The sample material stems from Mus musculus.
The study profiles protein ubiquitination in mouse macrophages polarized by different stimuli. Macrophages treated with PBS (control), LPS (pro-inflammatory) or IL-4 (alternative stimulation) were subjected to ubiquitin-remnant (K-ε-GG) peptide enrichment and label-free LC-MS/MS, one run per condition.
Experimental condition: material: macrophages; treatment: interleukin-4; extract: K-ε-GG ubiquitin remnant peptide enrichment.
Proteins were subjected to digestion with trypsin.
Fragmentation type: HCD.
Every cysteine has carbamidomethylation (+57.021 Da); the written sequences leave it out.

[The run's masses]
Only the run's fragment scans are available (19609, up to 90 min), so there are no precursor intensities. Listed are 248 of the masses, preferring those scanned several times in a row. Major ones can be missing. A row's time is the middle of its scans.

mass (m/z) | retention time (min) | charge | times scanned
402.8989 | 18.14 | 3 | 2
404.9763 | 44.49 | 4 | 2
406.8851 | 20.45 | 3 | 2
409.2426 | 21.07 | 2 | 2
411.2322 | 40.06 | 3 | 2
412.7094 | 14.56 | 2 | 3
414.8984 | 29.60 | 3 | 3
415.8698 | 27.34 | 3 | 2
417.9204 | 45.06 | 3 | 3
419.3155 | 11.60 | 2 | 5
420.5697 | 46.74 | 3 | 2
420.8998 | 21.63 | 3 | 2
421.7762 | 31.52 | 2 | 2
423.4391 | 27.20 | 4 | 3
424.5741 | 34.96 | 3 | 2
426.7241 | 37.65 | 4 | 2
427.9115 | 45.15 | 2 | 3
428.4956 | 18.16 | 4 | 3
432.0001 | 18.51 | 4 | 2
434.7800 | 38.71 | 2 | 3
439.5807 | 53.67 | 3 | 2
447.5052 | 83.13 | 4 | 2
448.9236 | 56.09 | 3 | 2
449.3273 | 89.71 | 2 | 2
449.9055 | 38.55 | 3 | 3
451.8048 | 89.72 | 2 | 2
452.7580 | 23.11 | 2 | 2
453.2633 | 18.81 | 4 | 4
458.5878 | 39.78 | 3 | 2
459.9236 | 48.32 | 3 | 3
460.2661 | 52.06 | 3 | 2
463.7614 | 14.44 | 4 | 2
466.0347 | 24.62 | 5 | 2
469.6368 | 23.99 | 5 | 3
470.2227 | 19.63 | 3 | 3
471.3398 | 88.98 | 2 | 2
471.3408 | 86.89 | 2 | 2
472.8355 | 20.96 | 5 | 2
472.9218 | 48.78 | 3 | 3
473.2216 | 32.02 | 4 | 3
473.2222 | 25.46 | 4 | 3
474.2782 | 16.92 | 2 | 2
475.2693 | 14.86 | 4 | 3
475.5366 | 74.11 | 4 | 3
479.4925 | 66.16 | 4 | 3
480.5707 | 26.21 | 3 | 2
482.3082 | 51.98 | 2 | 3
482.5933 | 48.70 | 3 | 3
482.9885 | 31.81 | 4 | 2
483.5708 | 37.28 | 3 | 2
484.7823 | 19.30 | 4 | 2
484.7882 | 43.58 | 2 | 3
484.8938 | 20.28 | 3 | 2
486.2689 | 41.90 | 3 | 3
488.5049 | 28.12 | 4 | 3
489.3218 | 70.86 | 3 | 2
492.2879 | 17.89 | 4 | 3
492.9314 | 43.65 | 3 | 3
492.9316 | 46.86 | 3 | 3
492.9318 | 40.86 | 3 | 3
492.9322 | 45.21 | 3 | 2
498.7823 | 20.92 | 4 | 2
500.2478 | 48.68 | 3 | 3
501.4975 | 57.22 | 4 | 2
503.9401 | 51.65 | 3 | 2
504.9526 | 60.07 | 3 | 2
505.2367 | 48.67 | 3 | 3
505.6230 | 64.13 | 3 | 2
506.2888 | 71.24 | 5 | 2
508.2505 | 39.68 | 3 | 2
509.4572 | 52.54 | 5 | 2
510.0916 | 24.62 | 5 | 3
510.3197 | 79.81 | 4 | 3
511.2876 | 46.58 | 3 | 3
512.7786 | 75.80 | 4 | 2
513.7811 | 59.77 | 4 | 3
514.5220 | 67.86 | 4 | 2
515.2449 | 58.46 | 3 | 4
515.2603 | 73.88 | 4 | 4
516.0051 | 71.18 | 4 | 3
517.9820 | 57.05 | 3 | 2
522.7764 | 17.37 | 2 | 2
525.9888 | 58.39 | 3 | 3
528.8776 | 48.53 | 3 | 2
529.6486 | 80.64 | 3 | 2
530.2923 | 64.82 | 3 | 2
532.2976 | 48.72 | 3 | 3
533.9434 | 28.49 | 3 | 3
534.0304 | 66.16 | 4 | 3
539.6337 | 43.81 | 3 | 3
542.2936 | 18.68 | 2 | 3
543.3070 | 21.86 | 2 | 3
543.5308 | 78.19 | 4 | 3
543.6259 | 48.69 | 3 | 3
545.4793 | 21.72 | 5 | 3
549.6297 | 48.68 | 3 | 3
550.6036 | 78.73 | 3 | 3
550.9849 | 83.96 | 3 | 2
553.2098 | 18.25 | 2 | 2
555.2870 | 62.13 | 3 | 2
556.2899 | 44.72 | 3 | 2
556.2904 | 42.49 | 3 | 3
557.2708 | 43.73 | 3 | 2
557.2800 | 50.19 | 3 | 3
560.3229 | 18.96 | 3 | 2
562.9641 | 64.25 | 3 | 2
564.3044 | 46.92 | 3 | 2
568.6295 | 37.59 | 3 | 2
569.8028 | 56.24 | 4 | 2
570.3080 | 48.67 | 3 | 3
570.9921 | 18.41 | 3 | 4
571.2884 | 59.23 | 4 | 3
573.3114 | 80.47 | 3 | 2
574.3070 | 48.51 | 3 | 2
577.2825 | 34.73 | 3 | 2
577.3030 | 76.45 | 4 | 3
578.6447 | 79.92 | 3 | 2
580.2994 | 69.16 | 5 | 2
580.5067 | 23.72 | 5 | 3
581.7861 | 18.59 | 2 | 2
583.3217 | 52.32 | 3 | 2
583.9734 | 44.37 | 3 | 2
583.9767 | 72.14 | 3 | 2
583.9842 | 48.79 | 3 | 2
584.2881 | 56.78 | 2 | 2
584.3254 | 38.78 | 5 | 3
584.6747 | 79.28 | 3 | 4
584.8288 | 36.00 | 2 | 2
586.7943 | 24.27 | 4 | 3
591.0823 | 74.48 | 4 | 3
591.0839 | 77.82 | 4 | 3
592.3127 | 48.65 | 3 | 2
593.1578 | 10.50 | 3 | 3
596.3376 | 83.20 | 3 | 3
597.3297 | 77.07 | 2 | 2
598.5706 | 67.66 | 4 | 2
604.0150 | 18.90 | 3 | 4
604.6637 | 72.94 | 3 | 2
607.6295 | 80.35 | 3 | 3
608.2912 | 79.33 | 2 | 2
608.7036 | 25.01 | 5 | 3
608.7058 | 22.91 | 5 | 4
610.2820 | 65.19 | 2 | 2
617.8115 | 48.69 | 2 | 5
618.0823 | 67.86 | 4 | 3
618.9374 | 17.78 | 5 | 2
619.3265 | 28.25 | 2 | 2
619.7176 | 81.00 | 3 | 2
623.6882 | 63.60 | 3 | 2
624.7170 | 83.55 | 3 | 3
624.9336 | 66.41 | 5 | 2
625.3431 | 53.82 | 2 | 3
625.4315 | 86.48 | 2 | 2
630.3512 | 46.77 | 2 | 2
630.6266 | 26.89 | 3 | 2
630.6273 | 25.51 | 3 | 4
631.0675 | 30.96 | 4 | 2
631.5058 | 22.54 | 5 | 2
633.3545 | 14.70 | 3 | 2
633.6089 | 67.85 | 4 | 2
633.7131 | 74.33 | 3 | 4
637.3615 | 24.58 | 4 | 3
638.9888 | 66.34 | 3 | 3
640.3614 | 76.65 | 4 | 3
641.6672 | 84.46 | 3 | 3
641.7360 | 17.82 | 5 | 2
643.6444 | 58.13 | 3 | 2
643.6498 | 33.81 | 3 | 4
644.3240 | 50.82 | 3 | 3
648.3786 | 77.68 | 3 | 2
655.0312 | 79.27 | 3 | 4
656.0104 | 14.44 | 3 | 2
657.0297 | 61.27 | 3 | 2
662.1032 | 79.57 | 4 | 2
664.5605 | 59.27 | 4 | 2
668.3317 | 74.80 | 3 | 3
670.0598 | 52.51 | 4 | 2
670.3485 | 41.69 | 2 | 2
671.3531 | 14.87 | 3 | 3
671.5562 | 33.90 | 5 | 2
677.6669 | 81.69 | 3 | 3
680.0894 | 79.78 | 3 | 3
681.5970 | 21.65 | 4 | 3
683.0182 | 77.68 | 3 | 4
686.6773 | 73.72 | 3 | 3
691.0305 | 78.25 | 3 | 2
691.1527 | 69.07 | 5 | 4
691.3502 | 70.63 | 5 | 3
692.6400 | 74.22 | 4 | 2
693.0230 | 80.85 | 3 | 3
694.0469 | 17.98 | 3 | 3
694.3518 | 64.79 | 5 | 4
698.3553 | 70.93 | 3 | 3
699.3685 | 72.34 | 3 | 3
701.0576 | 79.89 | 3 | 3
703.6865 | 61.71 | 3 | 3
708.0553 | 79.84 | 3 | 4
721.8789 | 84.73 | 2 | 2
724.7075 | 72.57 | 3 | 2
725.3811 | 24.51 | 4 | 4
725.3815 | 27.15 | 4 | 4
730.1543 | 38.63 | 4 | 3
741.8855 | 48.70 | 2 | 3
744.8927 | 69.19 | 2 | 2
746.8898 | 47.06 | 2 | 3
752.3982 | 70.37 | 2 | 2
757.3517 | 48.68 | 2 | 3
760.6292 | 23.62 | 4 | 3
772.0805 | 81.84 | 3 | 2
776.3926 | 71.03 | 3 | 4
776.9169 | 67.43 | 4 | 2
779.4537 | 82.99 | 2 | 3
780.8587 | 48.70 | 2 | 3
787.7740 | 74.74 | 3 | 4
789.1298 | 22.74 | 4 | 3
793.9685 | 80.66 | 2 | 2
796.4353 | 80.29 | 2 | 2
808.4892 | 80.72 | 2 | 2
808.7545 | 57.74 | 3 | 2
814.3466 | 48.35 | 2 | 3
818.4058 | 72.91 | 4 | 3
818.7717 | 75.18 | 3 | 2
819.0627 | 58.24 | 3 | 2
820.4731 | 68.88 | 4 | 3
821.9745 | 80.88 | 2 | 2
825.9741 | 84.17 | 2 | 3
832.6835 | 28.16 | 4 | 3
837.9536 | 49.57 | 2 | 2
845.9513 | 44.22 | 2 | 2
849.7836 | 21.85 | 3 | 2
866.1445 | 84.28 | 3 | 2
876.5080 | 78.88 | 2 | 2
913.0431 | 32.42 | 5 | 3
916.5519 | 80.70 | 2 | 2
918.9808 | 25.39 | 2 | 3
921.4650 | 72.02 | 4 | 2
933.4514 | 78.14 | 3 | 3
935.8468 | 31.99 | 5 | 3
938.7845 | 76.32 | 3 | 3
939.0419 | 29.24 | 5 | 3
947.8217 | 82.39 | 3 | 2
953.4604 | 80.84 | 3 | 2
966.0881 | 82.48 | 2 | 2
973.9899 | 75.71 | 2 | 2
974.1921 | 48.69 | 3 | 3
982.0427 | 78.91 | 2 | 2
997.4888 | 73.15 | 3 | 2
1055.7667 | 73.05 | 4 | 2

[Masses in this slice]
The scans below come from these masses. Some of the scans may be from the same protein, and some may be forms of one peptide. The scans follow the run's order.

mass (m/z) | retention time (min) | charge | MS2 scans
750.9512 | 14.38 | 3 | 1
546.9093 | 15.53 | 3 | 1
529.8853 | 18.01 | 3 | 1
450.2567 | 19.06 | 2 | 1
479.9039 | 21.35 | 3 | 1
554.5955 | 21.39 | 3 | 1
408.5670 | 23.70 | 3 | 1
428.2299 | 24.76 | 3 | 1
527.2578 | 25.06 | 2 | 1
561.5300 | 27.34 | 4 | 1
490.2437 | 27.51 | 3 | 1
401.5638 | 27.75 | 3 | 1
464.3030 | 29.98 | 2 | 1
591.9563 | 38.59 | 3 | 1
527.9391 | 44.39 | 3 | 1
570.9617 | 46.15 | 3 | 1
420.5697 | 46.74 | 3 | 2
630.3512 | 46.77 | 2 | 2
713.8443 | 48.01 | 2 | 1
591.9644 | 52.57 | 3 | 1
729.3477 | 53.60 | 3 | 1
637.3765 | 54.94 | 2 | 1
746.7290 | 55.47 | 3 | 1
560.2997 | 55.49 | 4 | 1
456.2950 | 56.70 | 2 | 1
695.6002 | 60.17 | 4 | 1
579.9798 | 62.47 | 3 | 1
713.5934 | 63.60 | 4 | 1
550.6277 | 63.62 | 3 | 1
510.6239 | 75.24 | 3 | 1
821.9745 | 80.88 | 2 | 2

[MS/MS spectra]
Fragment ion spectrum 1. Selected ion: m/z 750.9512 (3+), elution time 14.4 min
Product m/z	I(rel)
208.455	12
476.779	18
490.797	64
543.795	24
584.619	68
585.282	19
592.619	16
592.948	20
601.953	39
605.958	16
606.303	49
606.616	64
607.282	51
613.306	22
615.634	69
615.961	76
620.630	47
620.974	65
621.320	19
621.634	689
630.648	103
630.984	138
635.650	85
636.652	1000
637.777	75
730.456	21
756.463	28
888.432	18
Best hit: no confident match

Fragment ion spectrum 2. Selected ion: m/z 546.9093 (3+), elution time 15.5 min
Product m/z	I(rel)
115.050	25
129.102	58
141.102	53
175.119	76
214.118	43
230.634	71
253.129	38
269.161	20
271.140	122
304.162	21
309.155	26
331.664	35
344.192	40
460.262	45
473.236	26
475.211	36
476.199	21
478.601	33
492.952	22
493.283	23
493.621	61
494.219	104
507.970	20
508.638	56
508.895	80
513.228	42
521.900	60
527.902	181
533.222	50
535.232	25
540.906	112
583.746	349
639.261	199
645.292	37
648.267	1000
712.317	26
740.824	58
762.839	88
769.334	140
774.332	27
Best hit: TK(gg)ETNCESDRER
Est. probability: 99%
Interpreted peaks: y1 at 175.119, y3 2+ at 230.634, y2 at 304.162, y5 2+ at 331.664, b2 at 344.192, y3 at 460.262, b3 at 473.236, y7 2+ at 476.199, y11 3+ at 513.228, y8 2+ at 533.222, precursor-H2O 3+ at 540.906, y9 2+ at 583.746, y10-H2O 2+ at 639.261, y5-NH3 at 645.292, y10 2+ at 648.267, y11 2+ at 769.334, y6-NH3 at 774.332

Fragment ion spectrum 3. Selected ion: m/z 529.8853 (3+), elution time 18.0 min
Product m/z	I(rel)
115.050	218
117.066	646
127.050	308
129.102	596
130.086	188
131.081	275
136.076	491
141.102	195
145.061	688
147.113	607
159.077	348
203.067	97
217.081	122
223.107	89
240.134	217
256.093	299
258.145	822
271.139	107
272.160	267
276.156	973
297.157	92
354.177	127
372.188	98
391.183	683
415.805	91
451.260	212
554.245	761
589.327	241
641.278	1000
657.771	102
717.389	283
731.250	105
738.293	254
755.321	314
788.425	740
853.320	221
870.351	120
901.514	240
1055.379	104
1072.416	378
Best hit: GSEK(gg)SDDNSYDEK
Est. probability: 99%
Interpreted peaks: a2 at 117.066, b2-H2O at 127.050, y1-H2O at 129.102, y1-NH3 at 130.086, immonium Y at 136.076, b2 at 145.061, y1 at 147.113, int. SD at 203.067, int. SE at 217.081, b3-H2O at 256.093, y2-H2O at 258.145, y2 at 276.156, int. EK(gg)-H2O at 354.177, int. EK(gg) at 372.188, y3 at 391.183, y4 at 554.245, y5 at 641.278, y10 2+ at 657.771, y6-NH3 at 738.293, y6 at 755.321, y7-NH3 at 853.320, y7 at 870.351, y9-NH3 at 1055.379, y9 at 1072.416

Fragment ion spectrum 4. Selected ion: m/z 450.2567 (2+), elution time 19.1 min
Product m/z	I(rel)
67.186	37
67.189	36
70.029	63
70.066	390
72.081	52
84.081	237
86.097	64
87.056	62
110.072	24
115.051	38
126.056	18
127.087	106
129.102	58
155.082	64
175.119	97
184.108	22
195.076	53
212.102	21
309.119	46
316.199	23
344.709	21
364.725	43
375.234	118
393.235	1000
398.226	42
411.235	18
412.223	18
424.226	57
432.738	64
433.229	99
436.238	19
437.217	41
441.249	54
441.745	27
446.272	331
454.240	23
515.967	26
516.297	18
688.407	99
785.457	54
Best hit: NPK(gg)ASLR
Est. probability: 99%
Interpreted peaks: immonium P at 70.066, immonium L/I at 86.097, a1 at 87.056, y1 at 175.119, a2 at 184.108, b2-NH3 at 195.076, b2 at 212.102, y5 2+ at 344.709, y3 at 375.234, y6 2+ at 393.235, int. PK(gg)A at 411.235, b3-NH3 at 437.217, precursor-H2O 2+ at 441.249, precursor-NH3 2+ at 441.745, y4 at 446.272, b3 at 454.240, y5 at 688.407, y6 at 785.457

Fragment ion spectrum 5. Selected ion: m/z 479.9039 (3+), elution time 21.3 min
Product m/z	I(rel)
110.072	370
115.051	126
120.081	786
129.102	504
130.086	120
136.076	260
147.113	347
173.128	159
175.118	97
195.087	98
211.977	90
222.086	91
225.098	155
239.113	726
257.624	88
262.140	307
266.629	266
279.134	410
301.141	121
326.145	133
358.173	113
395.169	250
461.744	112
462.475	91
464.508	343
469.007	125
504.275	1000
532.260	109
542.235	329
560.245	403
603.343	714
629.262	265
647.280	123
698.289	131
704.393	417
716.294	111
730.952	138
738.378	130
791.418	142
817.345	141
Best hit: THSSFSSTVK(gg)DK
Est. probability: 99%
Interpreted peaks: immonium H at 110.072, immonium F at 120.081, y1-H2O at 129.102, y1-NH3 at 130.086, y1 at 147.113, int. HS at 225.098, b2 at 239.113, y2 at 262.140, b3 at 326.145, int. K(gg)D at 358.173, b4-H2O at 395.169, y3 at 504.275, b5-H2O at 542.235, b5 at 560.245, y4 at 603.343, b6-H2O at 629.262, b6 at 647.280, y5 at 704.393, b7-H2O at 716.294, y6 at 791.418, b8-H2O at 817.345

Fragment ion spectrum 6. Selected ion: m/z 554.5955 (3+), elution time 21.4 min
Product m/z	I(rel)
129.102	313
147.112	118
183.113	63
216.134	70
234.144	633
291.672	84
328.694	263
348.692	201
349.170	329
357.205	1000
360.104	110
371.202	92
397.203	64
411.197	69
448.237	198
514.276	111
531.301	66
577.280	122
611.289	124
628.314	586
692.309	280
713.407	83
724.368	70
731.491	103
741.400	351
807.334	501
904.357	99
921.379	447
Best hit: RK(gg)DNLNDDEVDSK
Est. probability: 99%
Interpreted peaks: y1-H2O at 129.102, y1 at 147.112, y2-H2O at 216.134, y2 at 234.144, y3 at 349.170, int. DDE at 360.104, b5 2+ at 371.202, y4 at 448.237, b3 at 514.276, y5 at 577.280, b4-NH3 at 611.289, b4 at 628.314, y6 at 692.309, a5 at 713.407, b5-NH3 at 724.368, b5 at 741.400, y7 at 807.334, y8-NH3 at 904.357, y8 at 921.379

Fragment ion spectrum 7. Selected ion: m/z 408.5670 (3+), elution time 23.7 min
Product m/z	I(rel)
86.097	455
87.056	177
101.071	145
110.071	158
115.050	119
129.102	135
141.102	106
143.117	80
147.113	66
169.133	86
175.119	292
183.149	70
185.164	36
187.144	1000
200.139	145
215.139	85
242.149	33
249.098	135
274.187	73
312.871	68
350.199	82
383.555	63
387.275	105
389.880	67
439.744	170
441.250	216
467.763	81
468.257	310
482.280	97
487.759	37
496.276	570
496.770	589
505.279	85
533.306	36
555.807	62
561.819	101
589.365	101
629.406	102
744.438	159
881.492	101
Best hit: TLQHDK(gg)LVR
Est. probability: 99%
Interpreted peaks: immonium L/I at 86.097, immonium Q at 101.071, immonium H at 110.071, y1 at 175.119, a2 at 187.144, b2 at 215.139, int. LQ at 242.149, y2 at 274.187, y3 at 387.275, y6 2+ at 441.250, y7-H2O 2+ at 496.276, y7-NH3 2+ at 496.770, y7 2+ at 505.279, y8 2+ at 561.819, y4 at 629.406, y5 at 744.438, y6 at 881.492

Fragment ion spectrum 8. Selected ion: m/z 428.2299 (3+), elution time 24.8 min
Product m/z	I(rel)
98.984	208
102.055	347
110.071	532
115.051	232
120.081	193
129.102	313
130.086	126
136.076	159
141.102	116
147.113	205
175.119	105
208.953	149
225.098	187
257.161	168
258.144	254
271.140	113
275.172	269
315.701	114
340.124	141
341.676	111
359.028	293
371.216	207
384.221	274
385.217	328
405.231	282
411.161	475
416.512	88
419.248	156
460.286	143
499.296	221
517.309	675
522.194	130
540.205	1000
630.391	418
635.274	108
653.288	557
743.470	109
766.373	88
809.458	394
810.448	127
Best hit: HSDAELLK(gg)QK
Est. probability: 99%
Interpreted peaks: immonium E at 102.055, immonium H at 110.071, y1-H2O at 129.102, y1-NH3 at 130.086, y1 at 147.113, b2 at 225.098, y2-H2O at 257.161, y2-NH3 at 258.144, y2 at 275.172, y4 2+ at 315.701, b3 at 340.124, b4 at 411.161, y3-H2O at 499.296, y3 at 517.309, b5-H2O at 522.194, b5 at 540.205, y4 at 630.391, b6-H2O at 635.274, b6 at 653.288, y5 at 743.470, b7 at 766.373

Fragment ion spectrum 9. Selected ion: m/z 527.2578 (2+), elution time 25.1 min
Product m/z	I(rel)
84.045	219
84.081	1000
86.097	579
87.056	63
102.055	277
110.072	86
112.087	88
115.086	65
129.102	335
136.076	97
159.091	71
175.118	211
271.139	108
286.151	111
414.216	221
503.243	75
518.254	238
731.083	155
Best hit: unassigned

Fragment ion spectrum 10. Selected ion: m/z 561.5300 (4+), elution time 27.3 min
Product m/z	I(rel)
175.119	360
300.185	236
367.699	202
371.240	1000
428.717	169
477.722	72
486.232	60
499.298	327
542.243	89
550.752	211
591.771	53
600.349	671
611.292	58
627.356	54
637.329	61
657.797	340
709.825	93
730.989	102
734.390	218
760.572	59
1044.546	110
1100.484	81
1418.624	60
Best hit: RKDNLNDDEVDSK(gg)TQPVR
Est. probability: 99%
Interpreted peaks: y1 at 175.119, y3 at 371.240, b7 2+ at 428.717, b8 2+ at 486.232, y4 at 499.298, b9-NH3 2+ at 542.243, b9 2+ at 550.752, b10-NH3 2+ at 591.771, y5 at 600.349, b5 at 627.356, b11 2+ at 657.797, y8 at 1044.546

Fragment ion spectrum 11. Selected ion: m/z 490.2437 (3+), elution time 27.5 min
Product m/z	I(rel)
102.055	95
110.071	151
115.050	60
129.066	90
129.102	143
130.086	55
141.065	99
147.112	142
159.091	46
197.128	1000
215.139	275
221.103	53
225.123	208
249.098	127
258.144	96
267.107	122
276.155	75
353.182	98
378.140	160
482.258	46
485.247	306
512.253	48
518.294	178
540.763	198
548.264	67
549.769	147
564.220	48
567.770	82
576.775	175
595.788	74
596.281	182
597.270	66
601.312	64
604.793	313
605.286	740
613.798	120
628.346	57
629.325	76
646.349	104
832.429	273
Best hit: ELQEHWQK(gg)EK
Est. probability: 99%
Interpreted peaks: a1 at 102.055, immonium H at 110.071, y1-H2O at 129.102, y1-NH3 at 130.086, y1 at 147.112, immonium W at 159.091, a2 at 215.139, b2-H2O at 225.123, int. EH-H2O at 249.098, y2-H2O at 258.144, int. EH at 267.107, y2 at 276.155, b3-H2O at 353.182, y6 2+ at 485.247, y3 at 518.294, y7-H2O 2+ at 540.763, y7 2+ at 549.769, y8-H2O 2+ at 604.793, y8-NH3 2+ at 605.286, y8 2+ at 613.798, y4-H2O at 628.346, y4-NH3 at 629.325, y4 at 646.349, y5 at 832.429

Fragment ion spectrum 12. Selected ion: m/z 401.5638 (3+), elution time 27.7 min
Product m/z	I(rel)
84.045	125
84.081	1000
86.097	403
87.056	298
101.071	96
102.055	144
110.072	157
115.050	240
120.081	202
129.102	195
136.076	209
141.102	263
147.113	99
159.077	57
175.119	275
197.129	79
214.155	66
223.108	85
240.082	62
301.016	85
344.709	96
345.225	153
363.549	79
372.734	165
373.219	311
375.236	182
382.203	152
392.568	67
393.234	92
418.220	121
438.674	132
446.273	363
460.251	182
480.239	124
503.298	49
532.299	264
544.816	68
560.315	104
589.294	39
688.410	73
Against scan 4, the neutral mass is about 303.17 Da heavier. Recurring here: scan 4's y1, y3, y4, y5, y5 2+ and y6 2+.
Best hit: FRNPK(gg)ASLR
Est. probability: 99%
Interpreted peaks: immonium L/I at 86.097, immonium N at 87.056, immonium F at 120.081, y1 at 175.119, y5 2+ at 344.709, y3 at 375.236, y6 2+ at 393.234, b3 at 418.220, y4 at 446.273, y5 at 688.410

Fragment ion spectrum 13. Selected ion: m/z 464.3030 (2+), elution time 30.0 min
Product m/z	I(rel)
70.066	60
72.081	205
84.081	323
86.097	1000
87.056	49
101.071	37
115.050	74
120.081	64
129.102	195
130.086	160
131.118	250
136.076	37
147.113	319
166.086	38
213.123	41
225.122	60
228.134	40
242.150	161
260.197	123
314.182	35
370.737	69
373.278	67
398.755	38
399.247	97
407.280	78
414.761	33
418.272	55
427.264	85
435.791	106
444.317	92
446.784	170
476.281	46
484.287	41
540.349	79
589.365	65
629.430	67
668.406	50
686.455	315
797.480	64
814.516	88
Best hit: LQK(gg)ALLK
Est. probability: 99%
Interpreted peaks: immonium K-NH3 at 84.081, immonium L/I at 86.097, immonium Q at 101.071, y1-H2O at 129.102, y1-NH3 at 130.086, y1 at 147.113, b2-NH3 at 225.122, b2 at 242.150, y2 at 260.197, int. K(gg)A at 314.182, y3 at 373.278, y6-NH3 2+ at 399.247, int. K(gg)AL at 427.264, y4 at 444.317, b3 at 484.287, int. K(gg)ALL at 540.349, b5 at 668.406, y5 at 686.455, y6-NH3 at 797.480, y6 at 814.516

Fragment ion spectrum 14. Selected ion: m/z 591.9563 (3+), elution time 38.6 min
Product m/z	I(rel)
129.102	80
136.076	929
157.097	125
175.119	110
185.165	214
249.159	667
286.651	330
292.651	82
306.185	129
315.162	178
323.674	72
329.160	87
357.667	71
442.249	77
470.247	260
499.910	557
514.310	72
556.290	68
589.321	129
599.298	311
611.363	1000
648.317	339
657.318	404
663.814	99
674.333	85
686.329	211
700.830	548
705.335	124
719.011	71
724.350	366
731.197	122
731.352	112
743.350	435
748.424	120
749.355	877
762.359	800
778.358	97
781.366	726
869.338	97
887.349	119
Best hit: YLPSSDEFSHPPK(gg)R
Est. probability: 99%
Interpreted peaks: immonium Y at 136.076, y1 at 175.119, a2 at 249.159, y4 2+ at 306.185, y12 3+ at 499.910, y3 at 514.310, y8 2+ at 556.290, y4 at 611.363, y10-H2O 2+ at 648.317, y10 2+ at 657.318, y11 2+ at 700.830, y5 at 748.424, y12 2+ at 749.355

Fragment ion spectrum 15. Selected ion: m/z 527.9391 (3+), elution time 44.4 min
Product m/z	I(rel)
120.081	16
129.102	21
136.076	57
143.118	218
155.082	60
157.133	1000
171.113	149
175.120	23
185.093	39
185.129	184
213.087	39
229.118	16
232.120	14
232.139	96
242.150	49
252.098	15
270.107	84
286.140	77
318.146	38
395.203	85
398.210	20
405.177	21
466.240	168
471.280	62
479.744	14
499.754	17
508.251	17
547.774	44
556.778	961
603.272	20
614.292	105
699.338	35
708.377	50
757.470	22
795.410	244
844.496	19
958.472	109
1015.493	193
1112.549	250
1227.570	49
Best hit: AIGIDPGYSK(gg)AYGR
Est. probability: 99%
Interpreted peaks: immonium Y at 136.076, int. IG-CO at 143.118, int. PG at 155.082, a2 at 157.133, int. IG at 171.113, y1 at 175.120, int. DP-CO at 185.093, b2 at 185.129, int. DP at 213.087, int. ID at 229.118, y2 at 232.139, b3 at 242.150, int. DPG at 270.107, int. GID at 286.140, int. PGY at 318.146, y3 at 395.203, y6 2+ at 398.210, int. PGYS at 405.177, y4 at 466.240, y7 2+ at 479.744, y8 2+ at 508.251, y9-H2O 2+ at 547.774, y9 2+ at 556.778, y10 2+ at 614.292, y12 2+ at 699.338, y5 at 708.377, y6 at 795.410, y7 at 958.472, y8 at 1015.493, y9 at 1112.549, y10 at 1227.570

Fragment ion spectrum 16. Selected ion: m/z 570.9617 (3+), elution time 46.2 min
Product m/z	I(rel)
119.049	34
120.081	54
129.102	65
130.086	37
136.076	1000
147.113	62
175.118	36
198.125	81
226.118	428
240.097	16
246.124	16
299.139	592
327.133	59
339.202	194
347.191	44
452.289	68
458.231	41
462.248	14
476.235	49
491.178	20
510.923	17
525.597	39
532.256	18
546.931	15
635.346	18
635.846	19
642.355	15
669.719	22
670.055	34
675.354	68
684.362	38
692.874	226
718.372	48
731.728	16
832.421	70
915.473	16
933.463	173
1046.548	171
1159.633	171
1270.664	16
Best hit: YYPQILTNK(gg)EAEK
Est. probability: 99%
Interpreted peaks: y1-H2O at 129.102, y1-NH3 at 130.086, immonium Y at 136.076, y1 at 147.113, int. PQ-CO at 198.125, int. PQ at 226.118, a2 at 299.139, b2 at 327.133, int. PQI at 339.202, y3 at 347.191, int. PQIL at 452.289, y4 at 476.235, y10-H2O 2+ at 635.346, y10-H2O 2+ isotope at 635.846, y11-NH3 2+ at 684.362, y11 2+ at 692.874, y5 at 718.372, y6 at 832.421, y7 at 933.463, y8 at 1046.548, y9 at 1159.633, y10-NH3 at 1270.664

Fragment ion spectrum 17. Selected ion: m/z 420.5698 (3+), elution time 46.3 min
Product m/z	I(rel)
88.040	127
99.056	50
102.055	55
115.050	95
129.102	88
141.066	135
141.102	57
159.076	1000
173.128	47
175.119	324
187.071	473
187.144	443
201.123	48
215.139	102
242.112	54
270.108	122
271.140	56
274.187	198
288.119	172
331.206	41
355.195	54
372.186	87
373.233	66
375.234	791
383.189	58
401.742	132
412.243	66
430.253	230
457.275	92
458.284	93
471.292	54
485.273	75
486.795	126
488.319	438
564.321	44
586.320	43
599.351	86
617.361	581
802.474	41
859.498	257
Best hit: DATLK(gg)ELTVR
Est. probability: 99%
Interpreted peaks: a1 at 88.040, immonium E at 102.055, a2 at 159.076, int. TV-CO at 173.128, y1 at 175.119, b2 at 187.071, int. TL-CO at 187.144, int. TV at 201.123, int. TL at 215.139, b3-H2O at 270.108, y2 at 274.187, b3 at 288.119, int. K(gg)E at 372.186, y3 at 375.234, b4-H2O at 383.189, y6 2+ at 430.253, int. TLK(gg) at 457.275, y4-NH3 at 471.292, int. LK(gg)E at 485.273, y7 2+ at 486.795, y4 at 488.319, y9-NH3 2+ at 564.321, int. TLK(gg)E at 586.320, y5-H2O at 599.351, y5 at 617.361, y6 at 859.498

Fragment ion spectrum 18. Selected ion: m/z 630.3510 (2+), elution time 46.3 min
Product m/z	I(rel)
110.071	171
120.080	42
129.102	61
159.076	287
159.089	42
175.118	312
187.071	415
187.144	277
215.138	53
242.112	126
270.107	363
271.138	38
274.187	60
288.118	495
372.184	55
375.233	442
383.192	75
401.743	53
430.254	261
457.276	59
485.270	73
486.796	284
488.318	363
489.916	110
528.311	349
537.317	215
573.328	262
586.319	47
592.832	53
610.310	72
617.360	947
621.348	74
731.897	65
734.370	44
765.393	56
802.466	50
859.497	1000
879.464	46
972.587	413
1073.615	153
Same neutral mass as scan 17, at another charge and at about the same time. The peaks in common include scan 17's y1, y2, y3, y4, y5, y6, y6 2+ and y7 2+.
Best hit: DATLK(gg)ELTVR
Est. probability: 99%
Interpreted peaks: a2 at 159.076, y1 at 175.118, b2 at 187.071, int. TL-CO at 187.144, int. TL at 215.138, b3-H2O at 270.107, y2 at 274.187, b3 at 288.118, int. K(gg)E at 372.184, y3 at 375.233, b4-H2O at 383.192, y6 2+ at 430.254, int. TLK(gg) at 457.276, int. LK(gg)E at 485.270, y7 2+ at 486.796, y4 at 488.318, y8-H2O 2+ at 528.311, y8 2+ at 537.317, int. TLK(gg)E at 586.319, y5 at 617.360, precursor-H2O 2+ at 621.348, y6 at 859.497, y7 at 972.587

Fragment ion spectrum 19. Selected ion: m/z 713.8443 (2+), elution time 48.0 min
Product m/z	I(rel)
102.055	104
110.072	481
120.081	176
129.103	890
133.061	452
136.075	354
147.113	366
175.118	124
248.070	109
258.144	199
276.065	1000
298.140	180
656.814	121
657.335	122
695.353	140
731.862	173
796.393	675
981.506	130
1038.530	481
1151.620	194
Best hit: DCLK(gg)TCLFQK
Est. probability: 99%
Interpreted peaks: immonium F at 120.081, y1-H2O at 129.103, y1 at 147.113, a2 at 248.070, y2-NH3 at 258.144, b2 at 276.065, y5 at 695.353, y6 at 796.393, y7 at 1038.530, y8 at 1151.620

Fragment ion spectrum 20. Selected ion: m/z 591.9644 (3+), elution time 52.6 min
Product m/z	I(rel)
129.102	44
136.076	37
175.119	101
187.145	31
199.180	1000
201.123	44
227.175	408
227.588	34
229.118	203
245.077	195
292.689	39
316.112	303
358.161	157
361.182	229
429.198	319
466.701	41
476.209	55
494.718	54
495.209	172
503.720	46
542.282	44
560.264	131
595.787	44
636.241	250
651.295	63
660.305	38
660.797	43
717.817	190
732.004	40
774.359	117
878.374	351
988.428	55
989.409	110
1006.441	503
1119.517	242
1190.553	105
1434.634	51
Best hit: LLIDEAIQK(gg)CDGER
Est. probability: 99%
Interpreted peaks: y1 at 175.119, a2 at 199.180, int. ID-CO at 201.123, b2 at 227.175, int. ID at 229.118, int. DE at 245.077, int. DEA at 316.112, int. IDE at 358.161, y3 at 361.182, int. IDEA at 429.198, y4 at 476.209, y7-H2O 2+ at 494.718, y7-NH3 2+ at 495.209, y7 2+ at 503.720, y8 2+ at 560.264, y9 2+ at 595.787, y5 at 636.241, y10-H2O 2+ at 651.295, y10 2+ at 660.305, y11 2+ at 717.817, y12 2+ at 774.359, y6 at 878.374, y7-H2O at 988.428, y7-NH3 at 989.409, y7 at 1006.441, y8 at 1119.517, y9 at 1190.553, y11 at 1434.634

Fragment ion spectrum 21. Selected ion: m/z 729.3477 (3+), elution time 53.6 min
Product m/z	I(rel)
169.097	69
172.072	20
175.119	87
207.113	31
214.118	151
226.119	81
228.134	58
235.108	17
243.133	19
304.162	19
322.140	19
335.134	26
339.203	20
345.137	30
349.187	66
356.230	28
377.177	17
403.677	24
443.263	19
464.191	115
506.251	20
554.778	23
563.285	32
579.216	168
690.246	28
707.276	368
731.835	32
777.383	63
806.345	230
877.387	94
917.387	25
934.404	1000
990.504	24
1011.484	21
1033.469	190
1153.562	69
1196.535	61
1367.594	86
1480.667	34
Best hit: AAAYSK(gg)LGNYVGAVQDCER
Est. probability: 99%
Interpreted peaks: int. GN at 172.072, y1 at 175.119, int. AY-CO at 207.113, b3 at 214.118, int. VQ at 228.134, int. AY at 235.108, y2 at 304.162, int. AYS at 322.140, int. GNY at 335.134, y5-H2O 2+ at 345.137, a4 at 349.187, int. K(gg)L at 356.230, b4 at 377.177, y6 2+ at 403.677, int. SK(gg)L at 443.263, y3 at 464.191, y4 at 579.216, y5-NH3 at 690.246, y5 at 707.276, y13-H2O 2+ at 731.835, y6 at 806.345, y7 at 877.387, y8-NH3 at 917.387, y8 at 934.404, b9 at 990.504, y9 at 1033.469, b10 at 1153.562, y10 at 1196.535, y12 at 1367.594, y13 at 1480.667

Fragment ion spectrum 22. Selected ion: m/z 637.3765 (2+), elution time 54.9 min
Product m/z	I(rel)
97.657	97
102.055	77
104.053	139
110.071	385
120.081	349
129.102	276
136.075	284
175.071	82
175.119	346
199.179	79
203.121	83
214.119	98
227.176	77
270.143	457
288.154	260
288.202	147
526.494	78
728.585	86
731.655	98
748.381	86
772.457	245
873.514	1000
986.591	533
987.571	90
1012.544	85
Best hit: SSLLTEK(gg)LLR
Est. probability: 99%
Interpreted peaks: immonium E at 102.055, b2 at 175.071, y1 at 175.119, int. LL-CO at 199.179, int. LL at 227.176, b3-H2O at 270.143, b3 at 288.154, y2 at 288.202, y5 at 772.457, y6 at 873.514, y7 at 986.591

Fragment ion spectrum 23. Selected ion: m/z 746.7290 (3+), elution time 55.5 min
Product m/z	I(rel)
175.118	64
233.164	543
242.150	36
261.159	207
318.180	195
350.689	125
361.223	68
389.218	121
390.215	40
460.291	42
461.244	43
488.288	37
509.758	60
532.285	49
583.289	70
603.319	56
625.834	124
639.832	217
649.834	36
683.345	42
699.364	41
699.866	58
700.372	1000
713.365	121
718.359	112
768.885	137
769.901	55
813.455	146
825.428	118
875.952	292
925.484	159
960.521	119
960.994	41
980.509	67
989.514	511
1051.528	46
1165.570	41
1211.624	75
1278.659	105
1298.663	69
Best hit: FLGAVTLTHSGGHFIPAAASQR
Est. probability: 99%
Interpreted peaks: y1 at 175.118, a2 at 233.164, int. LGA at 242.150, b2 at 261.159, b3 at 318.180, y7 2+ at 350.689, a4 at 361.223, b4 at 389.218, a5 at 460.291, y4 at 461.244, b5 at 488.288, y5 at 532.285, y6 at 603.319, b13 2+ at 639.832, y13 2+ at 649.834, y7-NH3 at 683.345, y7 at 700.372, b14 2+ at 713.365, y14 2+ at 718.359, y15 2+ at 768.885, b15 2+ at 769.901, y8 at 813.455, y16 2+ at 825.428, y17 2+ at 875.952, y18 2+ at 925.484, y9 at 960.521, y19 2+ at 960.994, y20-H2O 2+ at 980.509, y20 2+ at 989.514, y12 at 1211.624, b13 at 1278.659, y13 at 1298.663

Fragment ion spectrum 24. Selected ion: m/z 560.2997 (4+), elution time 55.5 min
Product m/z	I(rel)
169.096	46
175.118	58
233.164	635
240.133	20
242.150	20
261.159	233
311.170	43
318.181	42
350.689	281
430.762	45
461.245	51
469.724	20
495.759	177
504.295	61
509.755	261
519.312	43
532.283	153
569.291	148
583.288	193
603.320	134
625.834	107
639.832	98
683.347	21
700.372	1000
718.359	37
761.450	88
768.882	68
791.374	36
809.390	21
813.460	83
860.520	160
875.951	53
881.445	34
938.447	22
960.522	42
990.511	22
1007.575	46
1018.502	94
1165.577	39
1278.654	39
Same neutral mass as scan 23, at another charge and at about the same time. The peaks in common include that scan's y6, y7, y7 2+, y8, y9, y14 2+, y15 2+ and y17 2+.
Best hit: FLGAVTLTHSGGHFIPAAASQR
Est. probability: 99%
Interpreted peaks: int. PA at 169.096, y1 at 175.118, a2 at 233.164, int. PAA at 240.133, int. LGA at 242.150, b2 at 261.159, int. PAAA at 311.170, b3 at 318.181, y7 2+ at 350.689, y4 at 461.245, y5 at 532.283, y11-NH3 2+ at 569.291, y6 at 603.320, b13 2+ at 639.832, y7-NH3 at 683.347, y7 at 700.372, y14 2+ at 718.359, y15 2+ at 768.882, y8 at 813.460, y17 2+ at 875.951, y9 at 960.522, b13 at 1278.654

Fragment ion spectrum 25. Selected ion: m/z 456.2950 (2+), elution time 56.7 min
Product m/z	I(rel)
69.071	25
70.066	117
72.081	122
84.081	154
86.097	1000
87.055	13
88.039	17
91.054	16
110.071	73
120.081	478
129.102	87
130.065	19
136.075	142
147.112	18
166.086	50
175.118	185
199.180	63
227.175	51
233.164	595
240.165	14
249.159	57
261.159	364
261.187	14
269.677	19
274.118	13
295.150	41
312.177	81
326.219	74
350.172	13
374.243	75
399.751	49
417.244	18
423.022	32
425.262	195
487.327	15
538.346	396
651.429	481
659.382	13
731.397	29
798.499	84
Best hit: LFILIHR
Est. probability: 99%
Interpreted peaks: immonium L/I at 86.097, immonium H at 110.071, immonium F at 120.081, y1 at 175.118, int. IL-CO at 199.180, int. IL at 227.175, a2 at 233.164, b2 at 261.159, y4 2+ at 269.677, y2-NH3 at 295.150, y2 at 312.177, y5 2+ at 326.219, b3 at 374.243, y6 2+ at 399.751, y3 at 425.262, b4 at 487.327, y4 at 538.346, y5 at 651.429, y6 at 798.499

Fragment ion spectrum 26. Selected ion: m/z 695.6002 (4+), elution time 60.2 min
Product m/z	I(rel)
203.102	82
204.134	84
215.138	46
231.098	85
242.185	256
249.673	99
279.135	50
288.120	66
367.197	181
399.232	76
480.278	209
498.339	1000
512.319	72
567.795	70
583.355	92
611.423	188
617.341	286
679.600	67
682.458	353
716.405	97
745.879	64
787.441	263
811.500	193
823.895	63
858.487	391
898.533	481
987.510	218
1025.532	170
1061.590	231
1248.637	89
Best hit: LKTEGNEQM(ox)K(gg)LENFEAAVHLYGK
Est. probability: 90%
Alternatives: LK(gg)TEGNEQM(ox)KLENFEAAVHLYGK (prob. 10%)
Interpreted peaks, assuming the first: y2 at 204.134, b2 at 242.185, int. TEG at 288.120, y3 at 367.197, y4 at 480.278, y10 2+ at 567.795, y5 at 617.341, precursor-CH4SO 4+ at 679.600, y6 at 716.405, y13 2+ at 745.879, y7 at 787.441, y8 at 858.487, y9 at 987.510, y11 at 1248.637

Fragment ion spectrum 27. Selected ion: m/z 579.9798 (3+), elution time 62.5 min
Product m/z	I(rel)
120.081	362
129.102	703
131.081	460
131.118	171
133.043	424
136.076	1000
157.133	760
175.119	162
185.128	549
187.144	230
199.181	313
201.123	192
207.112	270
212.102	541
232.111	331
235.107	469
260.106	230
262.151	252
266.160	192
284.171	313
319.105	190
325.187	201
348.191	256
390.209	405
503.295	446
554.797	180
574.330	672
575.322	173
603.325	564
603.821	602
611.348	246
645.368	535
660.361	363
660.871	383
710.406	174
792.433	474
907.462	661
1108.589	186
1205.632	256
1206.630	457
Best hit: LAYALGK(gg)DFAALQSR
Est. probability: 99%
Interpreted peaks: immonium F at 120.081, immonium Y at 136.076, a2 at 157.133, y1 at 175.119, b2 at 185.128, int. AY-CO at 207.112, int. AY at 235.107, y2 at 262.151, b3 at 348.191, y3 at 390.209, y4 at 503.295, y5 at 574.330, y6 at 645.368, y11 2+ at 660.361, y7 at 792.433, y8 at 907.462, y10 at 1206.630

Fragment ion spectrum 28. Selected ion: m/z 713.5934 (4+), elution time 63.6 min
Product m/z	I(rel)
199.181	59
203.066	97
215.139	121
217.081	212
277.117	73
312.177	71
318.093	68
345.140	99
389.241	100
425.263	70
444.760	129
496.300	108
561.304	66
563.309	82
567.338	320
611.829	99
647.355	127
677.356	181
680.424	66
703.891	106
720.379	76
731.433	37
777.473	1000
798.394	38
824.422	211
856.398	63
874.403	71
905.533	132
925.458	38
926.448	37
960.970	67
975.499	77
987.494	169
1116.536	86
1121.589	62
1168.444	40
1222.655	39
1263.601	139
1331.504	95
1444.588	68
Best hit: SDDNSYDEK(gg)YLIATSEQPIAALHR via the M+1 peak
Est. probability: 99%
Interpreted peaks: b2 at 203.066, int. SE at 217.081, y2 at 312.177, b3 at 318.093, int. SEQ at 345.140, y7 2+ at 389.241, y3 at 425.263, y8-NH3 2+ at 444.760, y4 at 496.300, y10 2+ at 561.304, y5 at 567.338, y11 2+ at 611.829, y12 2+ at 647.355, y6 at 680.424, y13 2+ at 703.891, y7 at 777.473, y8 at 905.533, b9 at 1168.444, y11 at 1222.655, b10 at 1331.504, b11 at 1444.588

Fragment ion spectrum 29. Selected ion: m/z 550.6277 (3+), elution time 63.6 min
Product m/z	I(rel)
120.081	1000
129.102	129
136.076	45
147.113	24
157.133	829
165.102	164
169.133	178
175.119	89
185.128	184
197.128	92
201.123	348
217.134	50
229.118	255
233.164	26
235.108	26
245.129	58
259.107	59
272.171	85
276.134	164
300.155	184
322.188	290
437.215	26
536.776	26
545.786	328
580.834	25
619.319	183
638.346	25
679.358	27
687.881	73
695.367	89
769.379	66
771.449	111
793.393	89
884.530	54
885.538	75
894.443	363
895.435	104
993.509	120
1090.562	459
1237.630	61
Best hit: AIDIFPVTNK(gg)DFR
Est. probability: 99%
Interpreted peaks: immonium F at 120.081, a2 at 157.133, int. PV-CO at 169.133, y1 at 175.119, b2 at 185.128, int. PV at 197.128, int. VT at 201.123, int. FP-CO at 217.134, int. ID at 229.118, int. FP at 245.129, b3 at 300.155, y2 at 322.188, y3 at 437.215, y8-H2O 2+ at 536.776, y8 2+ at 545.786, y9 2+ at 619.319, y4 at 679.358, int. PVTNK(gg)D at 769.379, y5 at 793.393, y6 at 894.443, y7 at 993.509, y8 at 1090.562, y9 at 1237.630

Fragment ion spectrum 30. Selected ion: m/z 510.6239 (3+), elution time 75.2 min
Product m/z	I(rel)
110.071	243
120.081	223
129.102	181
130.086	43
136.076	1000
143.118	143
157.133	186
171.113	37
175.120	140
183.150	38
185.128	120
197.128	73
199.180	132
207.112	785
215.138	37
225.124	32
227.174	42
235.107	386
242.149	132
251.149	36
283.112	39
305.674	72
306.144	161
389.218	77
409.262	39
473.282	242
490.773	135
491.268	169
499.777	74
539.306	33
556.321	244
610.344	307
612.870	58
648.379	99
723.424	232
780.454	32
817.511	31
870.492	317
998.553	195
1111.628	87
Best hit: AYAIIQFLHGQLR
Est. probability: 99%
Interpreted peaks: immonium H at 110.071, immonium F at 120.081, immonium Y at 136.076, int. AI-CO at 157.133, y1 at 175.120, int. AI at 185.128, int. II-CO at 199.180, a2 at 207.112, int. II at 227.174, b2 at 235.107, int. IQ at 242.149, int. LH at 251.149, y5 2+ at 305.674, b3 at 306.144, int. IQF at 389.218, y4 at 473.282, y8-NH3 2+ at 491.268, y8 2+ at 499.777, y9 2+ at 556.321, y5 at 610.344, y10 2+ at 612.870, y11 2+ at 648.379, y6 at 723.424, y7 at 870.492, y8 at 998.553, y9 at 1111.628

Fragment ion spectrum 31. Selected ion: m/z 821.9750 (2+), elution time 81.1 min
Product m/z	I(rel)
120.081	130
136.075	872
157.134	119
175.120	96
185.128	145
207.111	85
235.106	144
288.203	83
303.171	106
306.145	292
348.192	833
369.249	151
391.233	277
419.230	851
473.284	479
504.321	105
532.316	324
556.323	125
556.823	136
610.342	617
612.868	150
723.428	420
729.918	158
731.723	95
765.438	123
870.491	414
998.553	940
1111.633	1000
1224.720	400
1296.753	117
Relative to scan 30, this peptide measures about 113.09 Da heavier. The peaks in common include scan 30's y4, y5, y6, y7, y8, y9, y9 2+ and y10 2+. Shifted by that mass: that scan's b2 to 348.192 (b3 here), b3 to 419.230 (b4 here).
Best hit: LAYAIIQFLHGQLR
Est. probability: 99%
Interpreted peaks: immonium F at 120.081, immonium Y at 136.075, a2 at 157.134, y1 at 175.120, b2 at 185.128, int. AY-CO at 207.111, int. AY at 235.106, y2 at 288.203, int. AYA at 306.145, b3 at 348.192, a4 at 391.233, b4 at 419.230, y4 at 473.284, a5 at 504.321, b5 at 532.316, y9 2+ at 556.323, y9 2+ isotope at 556.823, y5 at 610.342, y10 2+ at 612.868, y6 at 723.428, y12 2+ at 729.918, y13 2+ at 765.438, y7 at 870.491, y8 at 998.553, y9 at 1111.633, y10 at 1224.720

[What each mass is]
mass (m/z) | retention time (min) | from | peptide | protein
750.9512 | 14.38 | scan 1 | not assigned | -
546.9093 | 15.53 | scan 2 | TK(gg)ETNCESDRER | Huwe1
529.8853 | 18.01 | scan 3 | GSEK(gg)SDDNSYDEK | Sars1
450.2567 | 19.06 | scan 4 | NPK(gg)ASLR | Card19
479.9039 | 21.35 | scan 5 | THSSFSSTVK(gg)DK | Lyst
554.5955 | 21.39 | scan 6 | RK(gg)DNLNDDEVDSK | Lyn
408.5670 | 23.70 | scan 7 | TLQHDK(gg)LVR | Lyn
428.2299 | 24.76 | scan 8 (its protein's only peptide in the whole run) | HSDAELLK(gg)QK | Prim2 (rests on one peptide)
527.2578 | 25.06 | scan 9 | not assigned | -
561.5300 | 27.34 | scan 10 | RKDNLNDDEVDSK(gg)TQPVR | Lyn
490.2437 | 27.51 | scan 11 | ELQEHWQK(gg)EK | Snx20
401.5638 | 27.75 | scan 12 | FRNPK(gg)ASLR | Card19
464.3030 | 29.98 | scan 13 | LQK(gg)ALLK | Snx20
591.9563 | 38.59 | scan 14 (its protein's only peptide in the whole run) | YLPSSDEFSHPPK(gg)R | Gemin4 (rests on one peptide)
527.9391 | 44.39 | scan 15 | AIGIDPGYSK(gg)AYGR | Sgta
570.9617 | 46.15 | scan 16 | YYPQILTNK(gg)EAEK | Card19
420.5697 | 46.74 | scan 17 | DATLK(gg)ELTVR | Snx20
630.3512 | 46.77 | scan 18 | DATLK(gg)ELTVR | Snx20
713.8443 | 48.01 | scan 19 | DCLK(gg)TCLFQK | Ldb1 (or a close relative)
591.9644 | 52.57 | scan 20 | LLIDEAIQK(gg)CDGER | Sars1
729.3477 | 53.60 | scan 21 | AAAYSK(gg)LGNYVGAVQDCER | Sgta
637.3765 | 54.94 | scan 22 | SSLLTEK(gg)LLR | Huwe1
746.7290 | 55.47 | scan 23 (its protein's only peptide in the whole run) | FLGAVTLTHSGGHFIPAAASQR | Ovca2 (rests on one peptide)
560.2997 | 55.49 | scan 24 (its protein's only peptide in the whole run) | FLGAVTLTHSGGHFIPAAASQR | Ovca2 (rests on one peptide)
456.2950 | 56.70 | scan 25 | LFILIHR | Lyst
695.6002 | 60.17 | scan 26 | LKTEGNEQM(ox)K(gg)LENFEAAVHLYGK (site uncertain) | Sgta
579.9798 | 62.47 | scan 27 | LAYALGK(gg)DFAALQSR | Snx20
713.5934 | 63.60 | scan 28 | SDDNSYDEK(gg)YLIATSEQPIAALHR via the M+1 peak | Sars1
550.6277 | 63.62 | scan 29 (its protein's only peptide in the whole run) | AIDIFPVTNK(gg)DFR | Sumf2 (rests on one peptide)
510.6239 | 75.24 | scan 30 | AYAIIQFLHGQLR | Sgta
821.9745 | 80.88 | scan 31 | LAYAIIQFLHGQLR | Sgta

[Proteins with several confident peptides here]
- Scans 2 and 22: 2 peptides of E3 ubiquitin-protein ligase HUWE1 (Huwe1, Q7TMY8). These scans cover residues 3356-3367 and 3447-3456 of its 4377 residues.
- Scans 3, 20 and 28: 3 peptides of Serine--tRNA ligase, cytoplasmic (Sars1, P26638). These scans cover residues 108-121 and 254-281 of its 512 residues.
- Scans 4, 12 and 16: 3 peptides of Caspase recruitment domain-containing protein 19 (Card19, Q9D1I2). These scans cover residues 38-59 of its 183 residues.
- Scans 5 and 25: 2 peptides of Lysosomal-trafficking regulator (Lyst, P97412). These scans cover residues 2984-2995 and 3323-3329 of its 3788 residues.
- Scans 6, 7 and 10: 3 peptides of Tyrosine-protein kinase Lyn (Lyn, P25911). These scans cover residues 8-25 and 296-304 of its 512 residues.
- Scans 11, 13, 17, 18 and 27: 4 peptides of Sorting nexin-20 (Snx20, Q9D2Y5). These scans cover residues 56-65, 120-126, 273-287 and 300-309 of its 313 residues.
- Scans 15, 21, 26, 30 and 31: 5 peptides of Small glutamine-rich tetratricopeptide repeat-containing protein alpha (Sgta, Q8BJU0). These scans cover residues 7-20, 95-117 and 133-165 of its 315 residues.